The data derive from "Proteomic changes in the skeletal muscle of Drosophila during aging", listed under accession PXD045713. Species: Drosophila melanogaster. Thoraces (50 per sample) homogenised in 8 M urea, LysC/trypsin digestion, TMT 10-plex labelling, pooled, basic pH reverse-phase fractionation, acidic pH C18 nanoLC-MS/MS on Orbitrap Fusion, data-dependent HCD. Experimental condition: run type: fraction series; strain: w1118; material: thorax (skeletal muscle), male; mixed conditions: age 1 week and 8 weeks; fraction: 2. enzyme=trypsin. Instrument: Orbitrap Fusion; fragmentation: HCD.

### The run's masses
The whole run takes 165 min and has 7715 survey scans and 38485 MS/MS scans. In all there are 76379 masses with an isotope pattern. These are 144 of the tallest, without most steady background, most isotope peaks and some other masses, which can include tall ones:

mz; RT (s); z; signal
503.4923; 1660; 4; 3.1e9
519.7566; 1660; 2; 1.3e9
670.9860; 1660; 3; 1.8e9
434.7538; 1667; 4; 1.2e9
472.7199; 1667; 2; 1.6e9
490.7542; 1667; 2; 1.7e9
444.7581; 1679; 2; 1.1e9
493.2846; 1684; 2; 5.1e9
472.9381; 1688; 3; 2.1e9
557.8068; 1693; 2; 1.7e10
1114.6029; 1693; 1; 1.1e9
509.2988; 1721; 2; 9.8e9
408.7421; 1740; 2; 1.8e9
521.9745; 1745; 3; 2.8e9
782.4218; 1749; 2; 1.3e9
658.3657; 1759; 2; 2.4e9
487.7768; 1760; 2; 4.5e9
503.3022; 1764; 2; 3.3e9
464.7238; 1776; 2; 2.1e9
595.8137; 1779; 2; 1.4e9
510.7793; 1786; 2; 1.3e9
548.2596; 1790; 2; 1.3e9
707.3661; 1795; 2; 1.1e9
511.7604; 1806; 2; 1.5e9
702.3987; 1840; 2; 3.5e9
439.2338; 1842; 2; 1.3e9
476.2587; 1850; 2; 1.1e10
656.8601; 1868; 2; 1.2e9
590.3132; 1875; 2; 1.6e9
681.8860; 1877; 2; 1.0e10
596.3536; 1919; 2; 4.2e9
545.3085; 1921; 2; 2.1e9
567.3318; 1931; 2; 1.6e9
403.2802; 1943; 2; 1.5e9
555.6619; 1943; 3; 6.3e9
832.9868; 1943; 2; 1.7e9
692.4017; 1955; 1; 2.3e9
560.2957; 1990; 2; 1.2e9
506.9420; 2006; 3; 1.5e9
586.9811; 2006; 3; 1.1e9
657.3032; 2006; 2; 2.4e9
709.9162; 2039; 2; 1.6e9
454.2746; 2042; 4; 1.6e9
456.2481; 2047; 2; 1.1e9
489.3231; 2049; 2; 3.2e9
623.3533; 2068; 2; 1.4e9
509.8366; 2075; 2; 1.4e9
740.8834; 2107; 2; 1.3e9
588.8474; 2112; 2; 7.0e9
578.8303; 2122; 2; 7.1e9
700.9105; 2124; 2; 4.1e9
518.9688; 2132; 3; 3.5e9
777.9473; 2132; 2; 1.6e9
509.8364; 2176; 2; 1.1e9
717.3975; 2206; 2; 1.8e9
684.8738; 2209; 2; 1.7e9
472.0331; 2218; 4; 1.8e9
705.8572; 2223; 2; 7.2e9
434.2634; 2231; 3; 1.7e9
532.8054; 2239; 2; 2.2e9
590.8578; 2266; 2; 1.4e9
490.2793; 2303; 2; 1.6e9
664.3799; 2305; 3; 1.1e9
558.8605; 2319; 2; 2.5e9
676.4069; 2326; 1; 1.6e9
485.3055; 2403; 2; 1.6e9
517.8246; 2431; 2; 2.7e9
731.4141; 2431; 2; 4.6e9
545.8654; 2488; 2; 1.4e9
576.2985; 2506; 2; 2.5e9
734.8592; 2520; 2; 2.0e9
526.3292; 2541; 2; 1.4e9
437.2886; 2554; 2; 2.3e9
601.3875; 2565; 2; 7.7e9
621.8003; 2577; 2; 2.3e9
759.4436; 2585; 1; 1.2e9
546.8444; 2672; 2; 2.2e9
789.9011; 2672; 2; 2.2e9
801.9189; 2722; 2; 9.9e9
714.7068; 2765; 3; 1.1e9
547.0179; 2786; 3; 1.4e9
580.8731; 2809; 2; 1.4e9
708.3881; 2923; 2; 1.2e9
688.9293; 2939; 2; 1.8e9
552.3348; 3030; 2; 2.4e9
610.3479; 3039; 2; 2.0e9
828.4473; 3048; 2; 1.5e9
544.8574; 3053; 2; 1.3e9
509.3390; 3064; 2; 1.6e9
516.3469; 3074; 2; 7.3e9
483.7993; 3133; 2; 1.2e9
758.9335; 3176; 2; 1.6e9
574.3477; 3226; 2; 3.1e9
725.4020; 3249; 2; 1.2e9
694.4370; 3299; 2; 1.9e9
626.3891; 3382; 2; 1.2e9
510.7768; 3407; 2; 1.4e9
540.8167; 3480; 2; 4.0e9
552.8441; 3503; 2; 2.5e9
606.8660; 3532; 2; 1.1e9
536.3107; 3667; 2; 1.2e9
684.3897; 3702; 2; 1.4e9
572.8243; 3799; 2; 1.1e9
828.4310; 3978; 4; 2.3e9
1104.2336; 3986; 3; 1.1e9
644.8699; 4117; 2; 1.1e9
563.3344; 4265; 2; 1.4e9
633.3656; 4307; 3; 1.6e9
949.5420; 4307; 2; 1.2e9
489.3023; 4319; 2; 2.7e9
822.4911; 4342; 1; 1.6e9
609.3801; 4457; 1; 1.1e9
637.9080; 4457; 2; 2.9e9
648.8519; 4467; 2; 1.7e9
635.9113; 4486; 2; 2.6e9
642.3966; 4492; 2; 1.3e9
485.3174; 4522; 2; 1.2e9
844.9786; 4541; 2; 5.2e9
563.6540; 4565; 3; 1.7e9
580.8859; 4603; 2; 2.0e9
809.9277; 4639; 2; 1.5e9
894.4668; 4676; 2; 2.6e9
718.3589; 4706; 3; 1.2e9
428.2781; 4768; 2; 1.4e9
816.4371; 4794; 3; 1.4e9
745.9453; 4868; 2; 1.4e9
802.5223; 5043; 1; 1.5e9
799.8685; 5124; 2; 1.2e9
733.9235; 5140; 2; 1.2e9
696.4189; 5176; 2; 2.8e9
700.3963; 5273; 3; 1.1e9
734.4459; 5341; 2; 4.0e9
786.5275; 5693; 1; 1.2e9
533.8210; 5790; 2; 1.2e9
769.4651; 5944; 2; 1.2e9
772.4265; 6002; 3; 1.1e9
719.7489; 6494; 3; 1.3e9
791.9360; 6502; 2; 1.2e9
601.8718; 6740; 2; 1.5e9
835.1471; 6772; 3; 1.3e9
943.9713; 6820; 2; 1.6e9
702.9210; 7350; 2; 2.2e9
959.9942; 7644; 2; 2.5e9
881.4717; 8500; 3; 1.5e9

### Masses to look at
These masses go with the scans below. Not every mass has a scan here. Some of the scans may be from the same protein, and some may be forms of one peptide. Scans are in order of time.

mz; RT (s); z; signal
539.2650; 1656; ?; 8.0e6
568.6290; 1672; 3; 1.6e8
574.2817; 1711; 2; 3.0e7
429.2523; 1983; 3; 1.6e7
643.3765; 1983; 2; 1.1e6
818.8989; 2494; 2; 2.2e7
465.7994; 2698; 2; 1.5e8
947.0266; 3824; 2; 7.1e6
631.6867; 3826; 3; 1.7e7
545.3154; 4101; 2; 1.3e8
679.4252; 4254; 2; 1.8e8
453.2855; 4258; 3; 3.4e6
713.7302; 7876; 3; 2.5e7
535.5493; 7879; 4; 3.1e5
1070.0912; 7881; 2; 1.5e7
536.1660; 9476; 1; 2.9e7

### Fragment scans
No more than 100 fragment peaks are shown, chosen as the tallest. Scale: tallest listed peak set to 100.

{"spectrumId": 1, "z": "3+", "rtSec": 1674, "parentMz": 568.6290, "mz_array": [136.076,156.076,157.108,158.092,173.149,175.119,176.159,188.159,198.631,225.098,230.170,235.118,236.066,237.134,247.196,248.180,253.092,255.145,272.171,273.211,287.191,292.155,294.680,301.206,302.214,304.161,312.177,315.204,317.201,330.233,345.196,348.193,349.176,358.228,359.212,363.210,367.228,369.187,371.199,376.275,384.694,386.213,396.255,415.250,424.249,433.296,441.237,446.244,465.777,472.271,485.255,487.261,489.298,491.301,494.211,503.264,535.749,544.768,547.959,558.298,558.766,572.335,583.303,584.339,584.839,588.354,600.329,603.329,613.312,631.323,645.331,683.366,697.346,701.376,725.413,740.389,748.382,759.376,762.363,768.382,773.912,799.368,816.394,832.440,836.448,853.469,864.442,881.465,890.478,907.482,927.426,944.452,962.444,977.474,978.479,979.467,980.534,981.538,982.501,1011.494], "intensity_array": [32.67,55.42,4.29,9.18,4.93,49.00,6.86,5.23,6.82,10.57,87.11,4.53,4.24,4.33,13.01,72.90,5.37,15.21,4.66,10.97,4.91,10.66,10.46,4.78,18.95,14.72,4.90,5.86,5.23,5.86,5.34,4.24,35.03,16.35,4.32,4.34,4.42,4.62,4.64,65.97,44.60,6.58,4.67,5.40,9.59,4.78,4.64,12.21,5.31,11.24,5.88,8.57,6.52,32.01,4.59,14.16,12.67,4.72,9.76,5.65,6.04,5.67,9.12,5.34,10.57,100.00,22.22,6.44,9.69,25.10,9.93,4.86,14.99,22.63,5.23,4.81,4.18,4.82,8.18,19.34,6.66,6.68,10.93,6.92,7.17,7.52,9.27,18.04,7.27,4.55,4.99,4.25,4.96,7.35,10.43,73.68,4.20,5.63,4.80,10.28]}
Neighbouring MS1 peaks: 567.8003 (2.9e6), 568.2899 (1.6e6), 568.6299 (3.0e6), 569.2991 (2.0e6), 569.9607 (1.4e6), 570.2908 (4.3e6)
Assignment: (+229.16)-QNQTYDHPDK(+229.16) [confident, 99%]
Source protein: Transportin-1 (Tnpo, Q86PD5)
Interpreted peaks: y3+ = 588.35, cleaved tag = 230.17, b6+ = 979.47, y1+ = 376.28, imm. Y = 136.08, y2+ = 491.30, b4+ = 701.38, b3+ = 600.33, b1+ = 358.23, b2+ = 472.27, y3++ = 294.68, b5+ = 864.44, b3-NH3+ = 583.30, a5+ = 836.45, b7++ = 558.77, a1+ = 330.23, a3+ = 572.34, y4+ = 725.41, b6-NH3+ = 962.44, b4-H2O+ = 683.37, y4++ = 363.21

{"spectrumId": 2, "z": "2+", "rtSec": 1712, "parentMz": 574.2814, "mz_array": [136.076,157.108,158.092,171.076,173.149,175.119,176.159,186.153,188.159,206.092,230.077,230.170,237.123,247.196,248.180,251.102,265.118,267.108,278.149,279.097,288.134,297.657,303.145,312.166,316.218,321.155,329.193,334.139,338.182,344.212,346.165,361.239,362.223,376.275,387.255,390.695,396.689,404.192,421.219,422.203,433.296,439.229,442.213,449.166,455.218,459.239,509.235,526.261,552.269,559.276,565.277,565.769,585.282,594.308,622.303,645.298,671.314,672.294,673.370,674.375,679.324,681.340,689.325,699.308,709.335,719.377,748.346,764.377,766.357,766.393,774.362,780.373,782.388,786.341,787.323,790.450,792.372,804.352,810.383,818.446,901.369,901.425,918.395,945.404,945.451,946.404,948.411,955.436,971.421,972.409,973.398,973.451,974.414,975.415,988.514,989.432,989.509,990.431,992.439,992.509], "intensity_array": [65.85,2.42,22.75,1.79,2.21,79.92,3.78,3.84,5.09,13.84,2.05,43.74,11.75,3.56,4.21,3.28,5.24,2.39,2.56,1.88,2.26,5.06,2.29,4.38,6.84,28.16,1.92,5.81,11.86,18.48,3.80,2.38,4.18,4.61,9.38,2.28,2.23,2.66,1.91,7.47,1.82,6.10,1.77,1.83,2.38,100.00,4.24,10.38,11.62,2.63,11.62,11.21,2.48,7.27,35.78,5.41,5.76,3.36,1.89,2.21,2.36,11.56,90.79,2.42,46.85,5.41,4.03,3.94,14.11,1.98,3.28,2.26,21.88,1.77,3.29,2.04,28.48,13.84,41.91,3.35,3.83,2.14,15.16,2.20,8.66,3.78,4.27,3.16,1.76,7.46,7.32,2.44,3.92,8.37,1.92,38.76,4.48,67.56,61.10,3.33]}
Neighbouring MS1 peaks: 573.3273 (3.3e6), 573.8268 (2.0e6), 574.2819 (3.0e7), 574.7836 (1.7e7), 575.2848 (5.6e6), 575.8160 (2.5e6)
Assignment: (+229.16)-NDYSTYR [confident, 99%]
Source protein: Cytoplasmic FMR1-interacting protein (Cyfip, Q9VF87)
Interpreted peaks: b2+ = 459.24, y5+ = 689.33, y1+ = 175.12, imm. Y = 136.08, b4+ = 709.34, cleaved tag = 230.17, b5+ = 810.38, b3+ = 622.30, b5-H2O+ = 792.37, y2-NH3+ = 321.16, y1-NH3+ = 158.09, a5+ = 782.39, b1+ = 344.21, y6+ = 804.35, y2+ = 338.18, internal TY-CO = 237.12, prec-H2O++ = 565.28, a4+ = 681.34, prec-NH3++ = 565.77, y4+ = 526.26, a6+ = 945.45, y3-NH3+ = 422.20, a3+ = 594.31, a1+ = 316.22, y3+ = 439.23, y5-H2O+ = 671.31, internal TY = 265.12, y4-NH3+ = 509.24, y5-NH3+ = 672.29, y6-NH3+ = 787.32, internal YS = 251.10, b6-H2O+ = 955.44, b6+ = 973.45, y1-H2O+ = 157.11, y3-H2O+ = 421.22, internal DY = 279.10, y6-H2O+ = 786.34, b2-NH3+ = 442.21

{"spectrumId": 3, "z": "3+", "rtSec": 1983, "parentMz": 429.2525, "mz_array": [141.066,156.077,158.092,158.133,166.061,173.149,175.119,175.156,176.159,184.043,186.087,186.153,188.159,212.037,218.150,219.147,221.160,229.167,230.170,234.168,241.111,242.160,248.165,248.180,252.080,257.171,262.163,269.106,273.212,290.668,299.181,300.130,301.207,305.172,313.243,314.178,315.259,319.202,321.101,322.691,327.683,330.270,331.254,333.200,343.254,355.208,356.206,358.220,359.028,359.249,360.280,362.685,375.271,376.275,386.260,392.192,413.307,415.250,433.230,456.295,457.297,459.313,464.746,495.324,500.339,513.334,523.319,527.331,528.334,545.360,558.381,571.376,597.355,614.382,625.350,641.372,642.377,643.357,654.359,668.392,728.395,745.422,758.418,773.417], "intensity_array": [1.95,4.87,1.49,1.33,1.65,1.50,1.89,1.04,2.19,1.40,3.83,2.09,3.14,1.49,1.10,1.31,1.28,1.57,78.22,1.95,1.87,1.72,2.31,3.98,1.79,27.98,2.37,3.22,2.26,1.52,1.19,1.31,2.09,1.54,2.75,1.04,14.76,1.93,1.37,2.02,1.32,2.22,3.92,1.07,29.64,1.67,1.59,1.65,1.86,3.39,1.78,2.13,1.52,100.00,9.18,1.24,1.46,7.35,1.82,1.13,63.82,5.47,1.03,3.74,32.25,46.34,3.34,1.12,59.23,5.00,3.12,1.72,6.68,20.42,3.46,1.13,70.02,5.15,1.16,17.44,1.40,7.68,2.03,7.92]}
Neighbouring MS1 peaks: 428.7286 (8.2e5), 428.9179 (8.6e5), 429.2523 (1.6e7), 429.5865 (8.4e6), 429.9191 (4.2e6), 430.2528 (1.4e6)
Assignment: (+229.16)-INANMHK(+229.16) [confident, 99%]
Source protein: Cytoplasmic FMR1-interacting protein (Cyfip, Q9VF87)
Interpreted peaks: y1+ = 376.28, cleaved tag = 230.17, b4+ = 642.38, b2+ = 457.30, b3+ = 528.33, y2+ = 513.33, a3+ = 500.34, b1+ = 343.25, y2++ = 257.17, a4+ = 614.38, a1+ = 315.26, b5+ = 773.42, a5+ = 745.42, internal NA = 186.09, y2-H2O+ = 495.32, b4-NH3+ = 625.35, y1-NH3+ = 359.25, internal MH = 269.11, y4+ = 758.42, y3++ = 322.69, internal MH-CO = 241.11, internal NA-CO = 158.09, internal NAN = 300.13, y3-NH3++ = 314.18

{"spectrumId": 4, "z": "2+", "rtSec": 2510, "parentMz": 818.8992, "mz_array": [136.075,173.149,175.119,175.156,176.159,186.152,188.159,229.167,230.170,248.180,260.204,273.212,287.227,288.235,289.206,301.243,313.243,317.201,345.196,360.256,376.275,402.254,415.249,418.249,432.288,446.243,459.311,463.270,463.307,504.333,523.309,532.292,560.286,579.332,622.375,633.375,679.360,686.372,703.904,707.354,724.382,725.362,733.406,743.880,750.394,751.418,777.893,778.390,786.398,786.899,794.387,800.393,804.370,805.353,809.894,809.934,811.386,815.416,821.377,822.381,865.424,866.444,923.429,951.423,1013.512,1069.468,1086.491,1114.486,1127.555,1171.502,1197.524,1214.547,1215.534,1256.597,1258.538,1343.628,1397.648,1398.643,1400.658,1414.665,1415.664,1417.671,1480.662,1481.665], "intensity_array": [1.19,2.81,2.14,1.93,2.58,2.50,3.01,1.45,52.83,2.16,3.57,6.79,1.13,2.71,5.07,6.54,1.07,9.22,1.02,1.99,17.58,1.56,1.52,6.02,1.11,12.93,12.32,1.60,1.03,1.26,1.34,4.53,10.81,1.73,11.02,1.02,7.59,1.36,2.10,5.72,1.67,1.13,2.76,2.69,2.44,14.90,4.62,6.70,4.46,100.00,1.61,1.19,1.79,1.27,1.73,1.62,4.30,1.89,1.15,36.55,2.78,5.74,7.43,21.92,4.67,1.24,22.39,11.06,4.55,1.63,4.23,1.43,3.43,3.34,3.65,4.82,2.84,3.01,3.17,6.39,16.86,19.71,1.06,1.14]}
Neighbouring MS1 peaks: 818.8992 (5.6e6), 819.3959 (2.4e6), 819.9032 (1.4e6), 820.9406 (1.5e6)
Assignment: (+229.16)-SENFDEYM(+15.99)K(+229.16) [confident, 99%]
Source protein: Fatty acid-binding protein, muscle (fabp, Q8INK3)
Interpreted peaks: prec-CH4SO++ = 786.90, cleaved tag = 230.17, b5+ = 822.38, a7+ = 1086.49, b6+ = 951.42, y1+ = 376.28, y4-CH4SO+ = 751.42, b2+ = 446.24, y2-CH4SO+ = 459.31, b7+ = 1114.49, y3-CH4SO+ = 622.38, b3+ = 560.29, b1+ = 317.20, a4+ = 679.36, a6+ = 923.43, a2+ = 418.25, y5-CH4SO+ = 866.44, b4+ = 707.35, a1+ = 289.21, y6-CH4SO+ = 1013.51, y7-CH4SO+ = 1127.56, a3+ = 532.29, b8-CH4SO+ = 1197.52, y8-CH4SO+ = 1256.60, y4+ = 815.42, b5-H2O+ = 804.37, prec-H2O++ = 809.89, a5+ = 794.39, y3+ = 686.37, y2+ = 523.31, b5-NH3+ = 805.35, imm. Y = 136.08

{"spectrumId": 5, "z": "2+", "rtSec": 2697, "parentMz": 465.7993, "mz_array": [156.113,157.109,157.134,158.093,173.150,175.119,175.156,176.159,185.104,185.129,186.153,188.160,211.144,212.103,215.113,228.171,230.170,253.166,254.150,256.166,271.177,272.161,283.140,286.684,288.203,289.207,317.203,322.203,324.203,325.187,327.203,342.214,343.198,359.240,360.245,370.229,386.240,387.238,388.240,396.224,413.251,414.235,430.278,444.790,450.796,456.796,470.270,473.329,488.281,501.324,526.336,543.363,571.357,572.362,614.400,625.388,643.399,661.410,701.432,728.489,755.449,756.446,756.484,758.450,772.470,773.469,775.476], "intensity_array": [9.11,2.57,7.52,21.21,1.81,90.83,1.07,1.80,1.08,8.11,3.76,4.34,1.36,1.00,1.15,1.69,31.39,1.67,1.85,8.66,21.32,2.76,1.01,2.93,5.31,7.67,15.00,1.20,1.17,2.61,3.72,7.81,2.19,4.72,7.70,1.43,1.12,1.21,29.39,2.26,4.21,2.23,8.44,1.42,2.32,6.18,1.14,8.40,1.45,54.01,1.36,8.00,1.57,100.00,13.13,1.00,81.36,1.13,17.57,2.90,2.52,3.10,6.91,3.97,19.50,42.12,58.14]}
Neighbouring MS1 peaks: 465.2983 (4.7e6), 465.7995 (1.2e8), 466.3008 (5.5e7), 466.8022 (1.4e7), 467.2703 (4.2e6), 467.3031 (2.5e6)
Assignment: (+229.16)-SALAAIR [likely, 65%] / (+229.16)-SALAALR [unlikely, 35%]
The I/L forms fit the peaks equally well.
Source protein: palmitoyl-protein hydrolase (CG18815-RA, C0PV64)
Interpreted peaks (top candidate): b4+ = 572.36, y1+ = 175.12, b5+ = 643.40, b3+ = 501.32, cleaved tag = 230.17, b2+ = 388.24, y2-NH3+ = 271.18, y1-NH3+ = 158.09, b1+ = 317.20, y6+ = 614.40, internal ALA = 256.17, y4+ = 430.28, a3+ = 473.33, internal AL = 185.13, y5+ = 543.36, y3-NH3+ = 342.21, a2+ = 360.25, a1+ = 289.21, internal AL-CO = 157.13, b6+ = 756.48, prec-H2O++ = 456.80, y2+ = 288.20, y3+ = 359.24, y4-NH3+ = 413.25, internal ALAA = 327.20, a6+ = 728.49, y1-H2O+ = 157.11, b2-H2O+ = 370.23, y5-NH3+ = 526.34, b5-H2O+ = 625.39

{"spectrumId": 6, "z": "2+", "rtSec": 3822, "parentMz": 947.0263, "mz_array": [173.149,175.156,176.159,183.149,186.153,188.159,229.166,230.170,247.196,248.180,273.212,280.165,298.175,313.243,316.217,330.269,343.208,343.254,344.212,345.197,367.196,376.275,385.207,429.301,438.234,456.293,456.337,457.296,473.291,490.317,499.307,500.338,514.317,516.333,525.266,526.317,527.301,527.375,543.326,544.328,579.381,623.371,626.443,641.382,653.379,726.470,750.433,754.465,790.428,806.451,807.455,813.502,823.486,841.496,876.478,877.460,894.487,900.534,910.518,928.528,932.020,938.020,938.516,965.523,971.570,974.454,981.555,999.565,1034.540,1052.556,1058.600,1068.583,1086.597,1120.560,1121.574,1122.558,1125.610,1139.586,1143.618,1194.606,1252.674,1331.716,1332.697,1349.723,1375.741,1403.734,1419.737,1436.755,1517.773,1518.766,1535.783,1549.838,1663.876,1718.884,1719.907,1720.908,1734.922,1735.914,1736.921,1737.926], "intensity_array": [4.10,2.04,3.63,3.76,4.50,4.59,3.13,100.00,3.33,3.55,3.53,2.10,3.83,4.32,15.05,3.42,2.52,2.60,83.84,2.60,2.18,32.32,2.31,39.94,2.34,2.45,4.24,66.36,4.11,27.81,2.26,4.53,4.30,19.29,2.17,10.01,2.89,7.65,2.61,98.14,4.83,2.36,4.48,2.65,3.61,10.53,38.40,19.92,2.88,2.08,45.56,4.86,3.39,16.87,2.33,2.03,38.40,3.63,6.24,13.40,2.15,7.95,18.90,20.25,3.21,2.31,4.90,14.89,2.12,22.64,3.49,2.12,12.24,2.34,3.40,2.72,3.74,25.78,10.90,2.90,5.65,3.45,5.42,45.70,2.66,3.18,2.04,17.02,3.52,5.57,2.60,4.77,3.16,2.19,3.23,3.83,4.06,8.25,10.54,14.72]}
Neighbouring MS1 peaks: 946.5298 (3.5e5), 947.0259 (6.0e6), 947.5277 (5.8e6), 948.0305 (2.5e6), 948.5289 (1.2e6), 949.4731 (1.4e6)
Assignment: (+229.16)-NLSPLSSASGPYNK(+229.16) [confident, 99%]
Source protein: Carboxylic ester hydrolase (Est-Q, Q9VP25)
Interpreted peaks: cleaved tag = 230.17, b3+ = 544.33, b1+ = 344.21, b2+ = 457.30, y11+ = 1349.72, y5+ = 807.46, a2+ = 429.30, y4+ = 750.43, y6+ = 894.49, y1+ = 376.28, y2+ = 490.32, y9+ = 1139.59, y8+ = 1052.56, y7+ = 965.52, b5+ = 754.47, a3+ = 516.33, prec-NH3++ = 938.52, y12+ = 1436.76, b6+ = 841.50, a1+ = 316.22, b8+ = 999.57, b7+ = 928.53, b9+ = 1086.60, b10+ = 1143.62, a5+ = 726.47, b3-H2O+ = 526.32, prec-H2O++ = 938.02, b7-H2O+ = 910.52, y10+ = 1252.67, b13+ M+1 = 1518.77, y11-NH3+ = 1332.70, b8-H2O+ = 981.56, a6+ = 813.50, y13+ = 1549.84, y2-NH3+ = 473.29, internal LSP = 298.18, b10-H2O+ = 1125.61, a7+ = 900.53, y3+ = 653.38, b13+ = 1517.77, a9+ = 1058.60, y11-H2O+ = 1331.72, y9-H2O+ = 1121.57, b6-H2O+ = 823.49, a8+ = 971.57, b12+ = 1403.73, b3-NH3+ = 527.30, y5-NH3+ = 790.43, y9-NH3+ = 1122.56, a12+ = 1375.74, b4+ = 641.38, b4-H2O+ = 623.37, y6-H2O+ = 876.48, internal SPLS = 385.21, y8-H2O+ = 1034.54, b9-H2O+ = 1068.58, internal LSP-H2O = 280.17, y12-NH3+ = 1419.74, y6-NH3+ = 877.46

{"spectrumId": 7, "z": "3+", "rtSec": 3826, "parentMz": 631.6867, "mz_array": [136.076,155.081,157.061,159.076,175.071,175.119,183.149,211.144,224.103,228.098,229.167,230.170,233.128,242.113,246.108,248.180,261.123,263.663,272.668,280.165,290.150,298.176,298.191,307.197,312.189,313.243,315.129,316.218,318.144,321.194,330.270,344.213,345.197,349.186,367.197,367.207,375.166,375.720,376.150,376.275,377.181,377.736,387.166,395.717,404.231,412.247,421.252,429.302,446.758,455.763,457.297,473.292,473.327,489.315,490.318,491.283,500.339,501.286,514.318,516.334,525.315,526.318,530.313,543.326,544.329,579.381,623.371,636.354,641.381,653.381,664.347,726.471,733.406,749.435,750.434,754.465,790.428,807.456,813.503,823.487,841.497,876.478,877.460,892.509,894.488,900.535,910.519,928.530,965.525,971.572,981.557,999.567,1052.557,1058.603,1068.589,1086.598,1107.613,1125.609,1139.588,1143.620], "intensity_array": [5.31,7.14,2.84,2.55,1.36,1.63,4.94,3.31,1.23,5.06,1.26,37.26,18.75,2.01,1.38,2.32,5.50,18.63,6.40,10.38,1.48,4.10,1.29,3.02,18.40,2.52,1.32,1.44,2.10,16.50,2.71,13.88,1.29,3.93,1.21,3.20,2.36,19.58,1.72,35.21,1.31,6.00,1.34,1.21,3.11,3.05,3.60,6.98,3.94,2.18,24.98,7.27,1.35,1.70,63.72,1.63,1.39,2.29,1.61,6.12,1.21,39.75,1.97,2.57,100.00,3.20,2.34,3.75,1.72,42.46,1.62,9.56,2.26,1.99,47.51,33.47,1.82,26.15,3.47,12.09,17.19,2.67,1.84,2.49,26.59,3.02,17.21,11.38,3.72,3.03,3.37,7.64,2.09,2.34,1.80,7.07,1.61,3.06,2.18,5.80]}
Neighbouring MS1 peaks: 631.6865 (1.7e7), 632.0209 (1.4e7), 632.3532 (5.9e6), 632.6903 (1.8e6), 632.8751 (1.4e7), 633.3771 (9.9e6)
The same neutral mass as scan 6, at another charge and at about the same time. The peaks in common include that scan's y2+, y3+, y4+, y5+, y6+, y7+, y8+ and y9+.
Assignment: (+229.16)-NLSPLSSASGPYNK(+229.16) [confident, 99%]
Source protein: Carboxylic ester hydrolase (Est-Q, Q9VP25)
Interpreted peaks: b3+ = 544.33, y2+ = 490.32, y4+ = 750.43, y3+ = 653.38, b3-H2O+ = 526.32, cleaved tag = 230.17, y1+ = 376.28, b5+ = 754.47, y6+ = 894.49, y5+ = 807.46, b2+ = 457.30, y4++ = 375.72, internal PY-CO = 233.13, b7-H2O+ = 910.52, b6+ = 841.50, b1+ = 344.21, b6-H2O+ = 823.49, b7+ = 928.53, internal LSP-H2O = 280.17, a5+ = 726.47, b8+ = 999.57, y2-NH3+ = 473.29, internal GP = 155.08, b9+ = 1086.60, a2+ = 429.30, a3+ = 516.33, b10+ = 1143.62, internal PY = 261.12, imm. Y = 136.08, internal SSA-H2O = 228.10, internal PL-CO = 183.15, internal LSP = 298.18, y3-NH3+ = 636.35, y7+ = 965.53, a6+ = 813.50, b8-H2O+ = 981.56, internal PL = 211.14, y4-NH3++ = 367.21, y5++ = 404.23, b10-H2O+ = 1125.61, a8+ = 971.57, a7+ = 900.54, internal SS-H2O = 157.06, y6-H2O+ = 876.48, internal SA = 159.08, internal PYN = 375.17, b4-H2O+ = 623.37, a9+ = 1058.60, y4-NH3+ = 733.41, y9+ = 1139.59, internal GPY = 318.14, y8+ = 1052.56, internal SGP = 242.11, y6-NH3+ = 877.46, y5-NH3+ = 790.43, b9-H2O+ = 1068.59, b4+ = 641.38, a1+ = 316.22, internal SSA = 246.11, internal SS = 175.07, internal SGP-H2O = 224.10, y5-NH3++ = 395.72

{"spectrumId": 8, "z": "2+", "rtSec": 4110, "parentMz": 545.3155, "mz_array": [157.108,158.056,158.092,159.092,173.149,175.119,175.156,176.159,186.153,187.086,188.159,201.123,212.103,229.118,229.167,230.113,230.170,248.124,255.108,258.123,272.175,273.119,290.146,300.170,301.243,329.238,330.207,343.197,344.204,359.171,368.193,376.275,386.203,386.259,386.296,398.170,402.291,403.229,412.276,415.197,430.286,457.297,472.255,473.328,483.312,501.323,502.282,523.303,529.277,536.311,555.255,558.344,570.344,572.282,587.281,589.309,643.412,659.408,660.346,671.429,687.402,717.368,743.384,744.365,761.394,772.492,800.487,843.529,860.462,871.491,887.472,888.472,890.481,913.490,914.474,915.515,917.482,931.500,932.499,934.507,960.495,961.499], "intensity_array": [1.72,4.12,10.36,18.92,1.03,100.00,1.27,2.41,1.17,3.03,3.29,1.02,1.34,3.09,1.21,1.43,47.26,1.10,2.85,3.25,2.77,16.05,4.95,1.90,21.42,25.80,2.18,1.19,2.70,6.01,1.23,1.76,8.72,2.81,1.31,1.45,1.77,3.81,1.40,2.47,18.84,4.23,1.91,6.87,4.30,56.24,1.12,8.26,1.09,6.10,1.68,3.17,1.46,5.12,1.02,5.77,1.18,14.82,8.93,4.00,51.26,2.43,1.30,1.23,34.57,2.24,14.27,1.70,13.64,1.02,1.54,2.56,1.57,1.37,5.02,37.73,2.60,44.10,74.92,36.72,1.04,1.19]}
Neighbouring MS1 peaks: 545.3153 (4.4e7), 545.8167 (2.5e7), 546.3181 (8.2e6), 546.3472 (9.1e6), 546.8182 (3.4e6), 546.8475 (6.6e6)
Assignment: (+229.16)-VTAWLDR [confident, 99%]
Source protein: GH14654p (GstE1, Q7KK90)
Interpreted peaks: y1+ = 175.12, b3+ = 501.32, b4+ = 687.40, cleaved tag = 230.17, b6+ = 915.52, y6+ = 761.39, b1+ = 329.24, a1+ = 301.24, imm. W = 159.09, b2+ = 430.29, y2-NH3+ = 273.12, a4+ = 659.41, b5+ = 800.49, y1-NH3+ = 158.09, y5+ = 660.35, y3-NH3+ = 386.20, a3+ = 473.33, prec-H2O++ = 536.31, internal TAW = 359.17, y4+ = 589.31, y4-NH3+ = 572.28, y2+ = 290.15, b3-H2O+ = 483.31, y3+ = 403.23, internal AW = 258.12, internal LD = 229.12, internal WL-CO = 272.18, internal WLD = 415.20, a5+ = 772.49, internal TAWL = 472.26, internal WL = 300.17, a2+ = 402.29, y1-H2O+ = 157.11, b2-H2O+ = 412.28, y6-H2O+ = 743.38, y6-NH3+ = 744.37, internal LD-CO = 201.12

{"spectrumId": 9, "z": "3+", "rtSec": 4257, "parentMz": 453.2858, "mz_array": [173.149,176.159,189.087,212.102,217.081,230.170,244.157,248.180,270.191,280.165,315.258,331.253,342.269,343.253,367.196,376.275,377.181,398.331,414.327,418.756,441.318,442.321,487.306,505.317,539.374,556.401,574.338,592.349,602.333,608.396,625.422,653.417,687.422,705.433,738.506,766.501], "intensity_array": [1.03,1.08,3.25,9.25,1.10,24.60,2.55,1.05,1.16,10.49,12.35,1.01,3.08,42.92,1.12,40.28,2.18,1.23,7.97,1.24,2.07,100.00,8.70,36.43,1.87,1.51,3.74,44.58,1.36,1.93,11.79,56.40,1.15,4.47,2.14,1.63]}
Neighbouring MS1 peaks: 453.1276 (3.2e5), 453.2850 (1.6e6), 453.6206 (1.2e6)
Assignment: (+229.16)-IVPNLSEK(+229.16) [confident, 99%]
Source protein: Dipeptidyl peptidase 3 (DppIII, Q9VHR8)
Interpreted peaks: b2+ = 442.32, b4+ = 653.42, y3+ = 592.35, b1+ = 343.25, y1+ = 376.28, y2+ = 505.32, cleaved tag = 230.17, a1+ = 315.26, a4+ = 625.42, internal PN = 212.10, y2-H2O+ = 487.31, a2+ = 414.33, y4+ = 705.43, y3-H2O+ = 574.34, internal SE-CO = 189.09, y2-H2O++ = 244.16, a5+ = 738.51, b3+ = 539.37, b5+ = 766.50, y4-H2O+ = 687.42, internal SE = 217.08

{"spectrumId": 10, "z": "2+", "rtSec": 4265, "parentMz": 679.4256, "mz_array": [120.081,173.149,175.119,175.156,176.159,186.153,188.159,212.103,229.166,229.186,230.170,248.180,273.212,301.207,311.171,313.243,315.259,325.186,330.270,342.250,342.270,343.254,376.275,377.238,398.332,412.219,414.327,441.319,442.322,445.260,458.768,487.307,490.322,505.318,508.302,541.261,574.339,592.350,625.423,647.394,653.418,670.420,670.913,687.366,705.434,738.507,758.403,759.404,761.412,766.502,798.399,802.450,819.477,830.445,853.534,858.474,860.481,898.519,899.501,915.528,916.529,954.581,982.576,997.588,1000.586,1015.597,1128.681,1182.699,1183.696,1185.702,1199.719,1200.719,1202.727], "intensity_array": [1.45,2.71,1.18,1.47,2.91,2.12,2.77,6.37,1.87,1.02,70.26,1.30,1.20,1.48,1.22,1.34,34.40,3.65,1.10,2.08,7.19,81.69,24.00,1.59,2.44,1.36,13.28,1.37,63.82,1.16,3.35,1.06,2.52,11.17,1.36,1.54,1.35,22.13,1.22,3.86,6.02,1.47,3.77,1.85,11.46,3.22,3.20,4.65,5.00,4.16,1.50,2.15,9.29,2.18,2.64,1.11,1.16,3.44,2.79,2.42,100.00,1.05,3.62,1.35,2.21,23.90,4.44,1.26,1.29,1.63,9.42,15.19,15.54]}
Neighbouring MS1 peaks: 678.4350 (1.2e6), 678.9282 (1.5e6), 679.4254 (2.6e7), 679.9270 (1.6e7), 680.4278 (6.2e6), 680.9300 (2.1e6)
The same neutral mass as scan 9, at another charge and at about the same time. Recurring here: scan 9's b1+, b2+, b4+, b5+, y1+, y2+, y3+ and y4+.
Assignment: (+229.16)-IVPNLSEK(+229.16) [confident, 99%]
Source protein: Dipeptidyl peptidase 3 (DppIII, Q9VHR8)
Interpreted peaks: y6+ = 916.53, b1+ = 343.25, cleaved tag = 230.17, b2+ = 442.32, a1+ = 315.26, y1+ = 376.28, y7+ = 1015.60, y3+ = 592.35, a2+ = 414.33, y4+ = 705.43, y2+ = 505.32, y5+ = 819.48, internal PN = 212.10, b4+ = 653.42, b5+ = 766.50, prec-NH3++ = 670.91, internal PNL = 325.19, b7+ = 982.58, y6-H2O+ = 898.52, y6++ = 458.77, a5+ = 738.51, y6-NH3+ = 899.50, b6+ = 853.53, y5-NH3+ = 802.45, internal PNLSE = 541.26, prec-H2O++ = 670.42, y7++ = 508.30, internal PNLS = 412.22, y3-H2O+ = 574.34, y7-H2O+ = 997.59, a4+ = 625.42, internal VPN = 311.17, y2-H2O+ = 487.31, a7+ = 954.58

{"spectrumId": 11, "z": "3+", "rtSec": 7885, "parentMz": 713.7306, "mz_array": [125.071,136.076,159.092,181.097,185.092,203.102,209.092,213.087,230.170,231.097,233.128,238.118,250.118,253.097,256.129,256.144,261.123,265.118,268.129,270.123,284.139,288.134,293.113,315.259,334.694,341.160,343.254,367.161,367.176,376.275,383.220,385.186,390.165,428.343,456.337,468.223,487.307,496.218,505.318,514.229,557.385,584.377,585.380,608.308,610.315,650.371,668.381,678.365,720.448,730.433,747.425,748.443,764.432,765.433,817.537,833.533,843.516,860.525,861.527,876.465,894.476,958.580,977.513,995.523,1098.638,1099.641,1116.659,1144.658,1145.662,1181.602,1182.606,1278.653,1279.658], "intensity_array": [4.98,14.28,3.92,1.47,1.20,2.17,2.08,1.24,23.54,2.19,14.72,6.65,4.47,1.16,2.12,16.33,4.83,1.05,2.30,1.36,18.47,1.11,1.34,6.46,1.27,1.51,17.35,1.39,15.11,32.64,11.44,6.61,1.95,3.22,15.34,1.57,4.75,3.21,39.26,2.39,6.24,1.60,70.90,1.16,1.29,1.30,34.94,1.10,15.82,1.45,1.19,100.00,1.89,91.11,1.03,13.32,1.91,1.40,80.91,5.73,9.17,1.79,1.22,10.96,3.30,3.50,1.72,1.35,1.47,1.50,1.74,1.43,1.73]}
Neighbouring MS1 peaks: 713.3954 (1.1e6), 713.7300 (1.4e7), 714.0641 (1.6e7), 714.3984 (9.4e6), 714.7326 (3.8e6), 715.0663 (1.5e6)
Assignment: (+229.16)-LIEYLPWTEPYEK(+229.16) [confident, 99%]
Source protein: Dipeptidyl peptidase 3 (DppIII, Q9VHR8)
Interpreted peaks: b4+ = 748.44, y4+ = 765.43, b5+ = 861.53, b3+ = 585.38, y2+ = 505.32, y3+ = 668.38, y1+ = 376.28, cleaved tag = 230.17, internal PW = 284.14, b1+ = 343.25, internal PW-CO = 256.14, a4+ = 720.45, b2+ = 456.34, internal PWT-H2O = 367.18, internal PY-CO = 233.13, imm. Y = 136.08, a5+ = 833.53, y4++ = 383.22, y6+ = 995.52, y5+ = 894.48, internal PWT = 385.19, a1+ = 315.26, a3+ = 557.39, y5-H2O+ = 876.47, internal PY = 261.12, y2-H2O+ = 487.31, imm. W = 159.09, a2+ = 428.34, internal PWTE = 514.23, internal TE = 231.10, internal TE-CO = 203.10, internal EPY = 390.17, b5-H2O+ = 843.52, b6+ = 958.58, y7+ M+1 = 1182.61, y8+ M+1 = 1279.66, a7+ = 1116.66, y7+ = 1181.60, b7+ M+1 = 1145.66, b4-H2O+ = 730.43, y8+ = 1278.65, internal WT-H2O = 270.12, b7+ = 1144.66, internal EY = 293.11, y3-H2O+ = 650.37, y3++ = 334.69, internal TE-H2O = 213.09, y6-H2O+ = 977.51, y4-H2O+ = 747.43, internal WT = 288.13, internal EY-CO = 265.12

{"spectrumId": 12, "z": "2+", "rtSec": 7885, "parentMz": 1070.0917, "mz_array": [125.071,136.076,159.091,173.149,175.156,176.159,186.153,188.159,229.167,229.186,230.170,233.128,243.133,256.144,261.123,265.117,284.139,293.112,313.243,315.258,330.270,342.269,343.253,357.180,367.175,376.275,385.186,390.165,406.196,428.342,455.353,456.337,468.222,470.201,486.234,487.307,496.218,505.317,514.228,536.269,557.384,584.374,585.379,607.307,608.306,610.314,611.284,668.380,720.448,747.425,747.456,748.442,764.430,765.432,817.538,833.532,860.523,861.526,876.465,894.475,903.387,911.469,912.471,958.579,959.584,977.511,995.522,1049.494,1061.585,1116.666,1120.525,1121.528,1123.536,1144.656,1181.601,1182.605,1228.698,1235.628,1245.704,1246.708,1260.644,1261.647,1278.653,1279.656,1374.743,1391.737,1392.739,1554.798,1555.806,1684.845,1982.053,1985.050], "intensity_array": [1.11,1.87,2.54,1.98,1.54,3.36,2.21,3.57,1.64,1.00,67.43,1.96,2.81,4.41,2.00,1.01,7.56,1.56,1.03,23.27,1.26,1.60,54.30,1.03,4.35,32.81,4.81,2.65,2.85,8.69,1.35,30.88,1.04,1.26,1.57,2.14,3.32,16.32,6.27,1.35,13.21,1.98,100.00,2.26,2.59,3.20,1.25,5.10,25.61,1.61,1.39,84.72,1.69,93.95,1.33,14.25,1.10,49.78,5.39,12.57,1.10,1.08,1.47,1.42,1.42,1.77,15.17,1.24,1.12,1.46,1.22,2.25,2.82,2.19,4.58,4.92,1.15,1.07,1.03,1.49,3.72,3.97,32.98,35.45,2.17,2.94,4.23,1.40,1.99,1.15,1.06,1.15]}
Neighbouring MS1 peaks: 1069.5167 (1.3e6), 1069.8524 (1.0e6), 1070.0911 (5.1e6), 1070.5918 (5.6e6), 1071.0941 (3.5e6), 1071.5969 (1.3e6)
Same neutral mass as scan 11, at another charge and at about the same time. Shared peaks include that scan's y1+, y2+, y3+, y4+, y5+, y6+, y7+ and y8+.
Assignment: (+229.16)-LIEYLPWTEPYEK(+229.16) [confident, 99%]
Source protein: Dipeptidyl peptidase 3 (DppIII, Q9VHR8)
Interpreted peaks: b3+ = 585.38, y4+ = 765.43, b4+ = 748.44, cleaved tag = 230.17, b1+ = 343.25, b5+ = 861.53, y8+ M+1 = 1279.66, y8+ = 1278.65, y1+ = 376.28, b2+ = 456.34, a4+ = 720.45, a1+ = 315.26, y2+ = 505.32, y6+ = 995.52, a5+ = 833.53, a3+ = 557.38, y5+ = 894.48, a2+ = 428.34, internal PW = 284.14, internal PWTE = 514.23, y5-H2O+ = 876.47, y3+ = 668.38, y7+ M+1 = 1182.61, internal PWT = 385.19, y7+ = 1181.60, internal PW-CO = 256.14, internal PWT-H2O = 367.18, y9+ M+1 = 1392.74, y8-H2O+ M+1 = 1261.65, y8-H2O+ = 1260.64, y9+ = 1391.74, internal IEY = 406.20, internal IE = 243.13, internal EPY = 390.17, imm. W = 159.09, b7+ = 1144.66, b9+ = 1374.74, y2-H2O+ = 487.31, internal PY = 261.12, y10+ M+1 = 1555.81, internal PY-CO = 233.13, imm. Y = 136.08, y6-H2O+ = 977.51, y4-H2O+ = 747.43, internal EY = 293.11, b8+ M+1 = 1246.71, a7+ = 1116.67, b6+ = 958.58, b6+ M+1 = 959.58, y10+ = 1554.80, internal PWTEP = 611.28, prec-NH3++ = 1061.59, b8+ = 1245.70, internal EY-CO = 265.12

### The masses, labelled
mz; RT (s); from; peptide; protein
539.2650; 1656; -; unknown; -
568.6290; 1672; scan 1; (+229.16)-QNQTYDHPDK(+229.16); Tnpo
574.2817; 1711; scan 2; (+229.16)-NDYSTYR; Cyfip
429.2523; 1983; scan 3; (+229.16)-INANMHK(+229.16); Cyfip
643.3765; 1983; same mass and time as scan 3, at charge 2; (+229.16)-INANMHK(+229.16); Cyfip
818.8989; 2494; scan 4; (+229.16)-SENFDEYM(+15.99)K(+229.16); fabp
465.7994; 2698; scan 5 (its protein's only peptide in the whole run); (+229.16)-SALAAIR (I or L uncertain); palmitoyl-protein hydrolase (C0PV64) (rests on one peptide)
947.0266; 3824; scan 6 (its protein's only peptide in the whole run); (+229.16)-NLSPLSSASGPYNK(+229.16); Est-Q (rests on one peptide)
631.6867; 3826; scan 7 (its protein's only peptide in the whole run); (+229.16)-NLSPLSSASGPYNK(+229.16); Est-Q (rests on one peptide)
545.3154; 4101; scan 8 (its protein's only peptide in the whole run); (+229.16)-VTAWLDR; GstE1 (rests on one peptide)
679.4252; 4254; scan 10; (+229.16)-IVPNLSEK(+229.16); DppIII
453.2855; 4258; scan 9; (+229.16)-IVPNLSEK(+229.16); DppIII
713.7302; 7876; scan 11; (+229.16)-LIEYLPWTEPYEK(+229.16); DppIII
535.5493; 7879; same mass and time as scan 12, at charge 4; (+229.16)-LIEYLPWTEPYEK(+229.16); DppIII
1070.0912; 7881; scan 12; (+229.16)-LIEYLPWTEPYEK(+229.16); DppIII
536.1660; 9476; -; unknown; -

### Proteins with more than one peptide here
- Scans 2 and 3: 2 peptides of Cytoplasmic FMR1-interacting protein (Cyfip, Q9VF87). These scans cover residues 183-189 and 791-797 of its 1291 residues.
- Scans 9, 10, 11 and 12: 2 peptides of Dipeptidyl peptidase 3 (DppIII, Q9VHR8). These scans cover residues 179-186 and 411-423 of its 786 residues.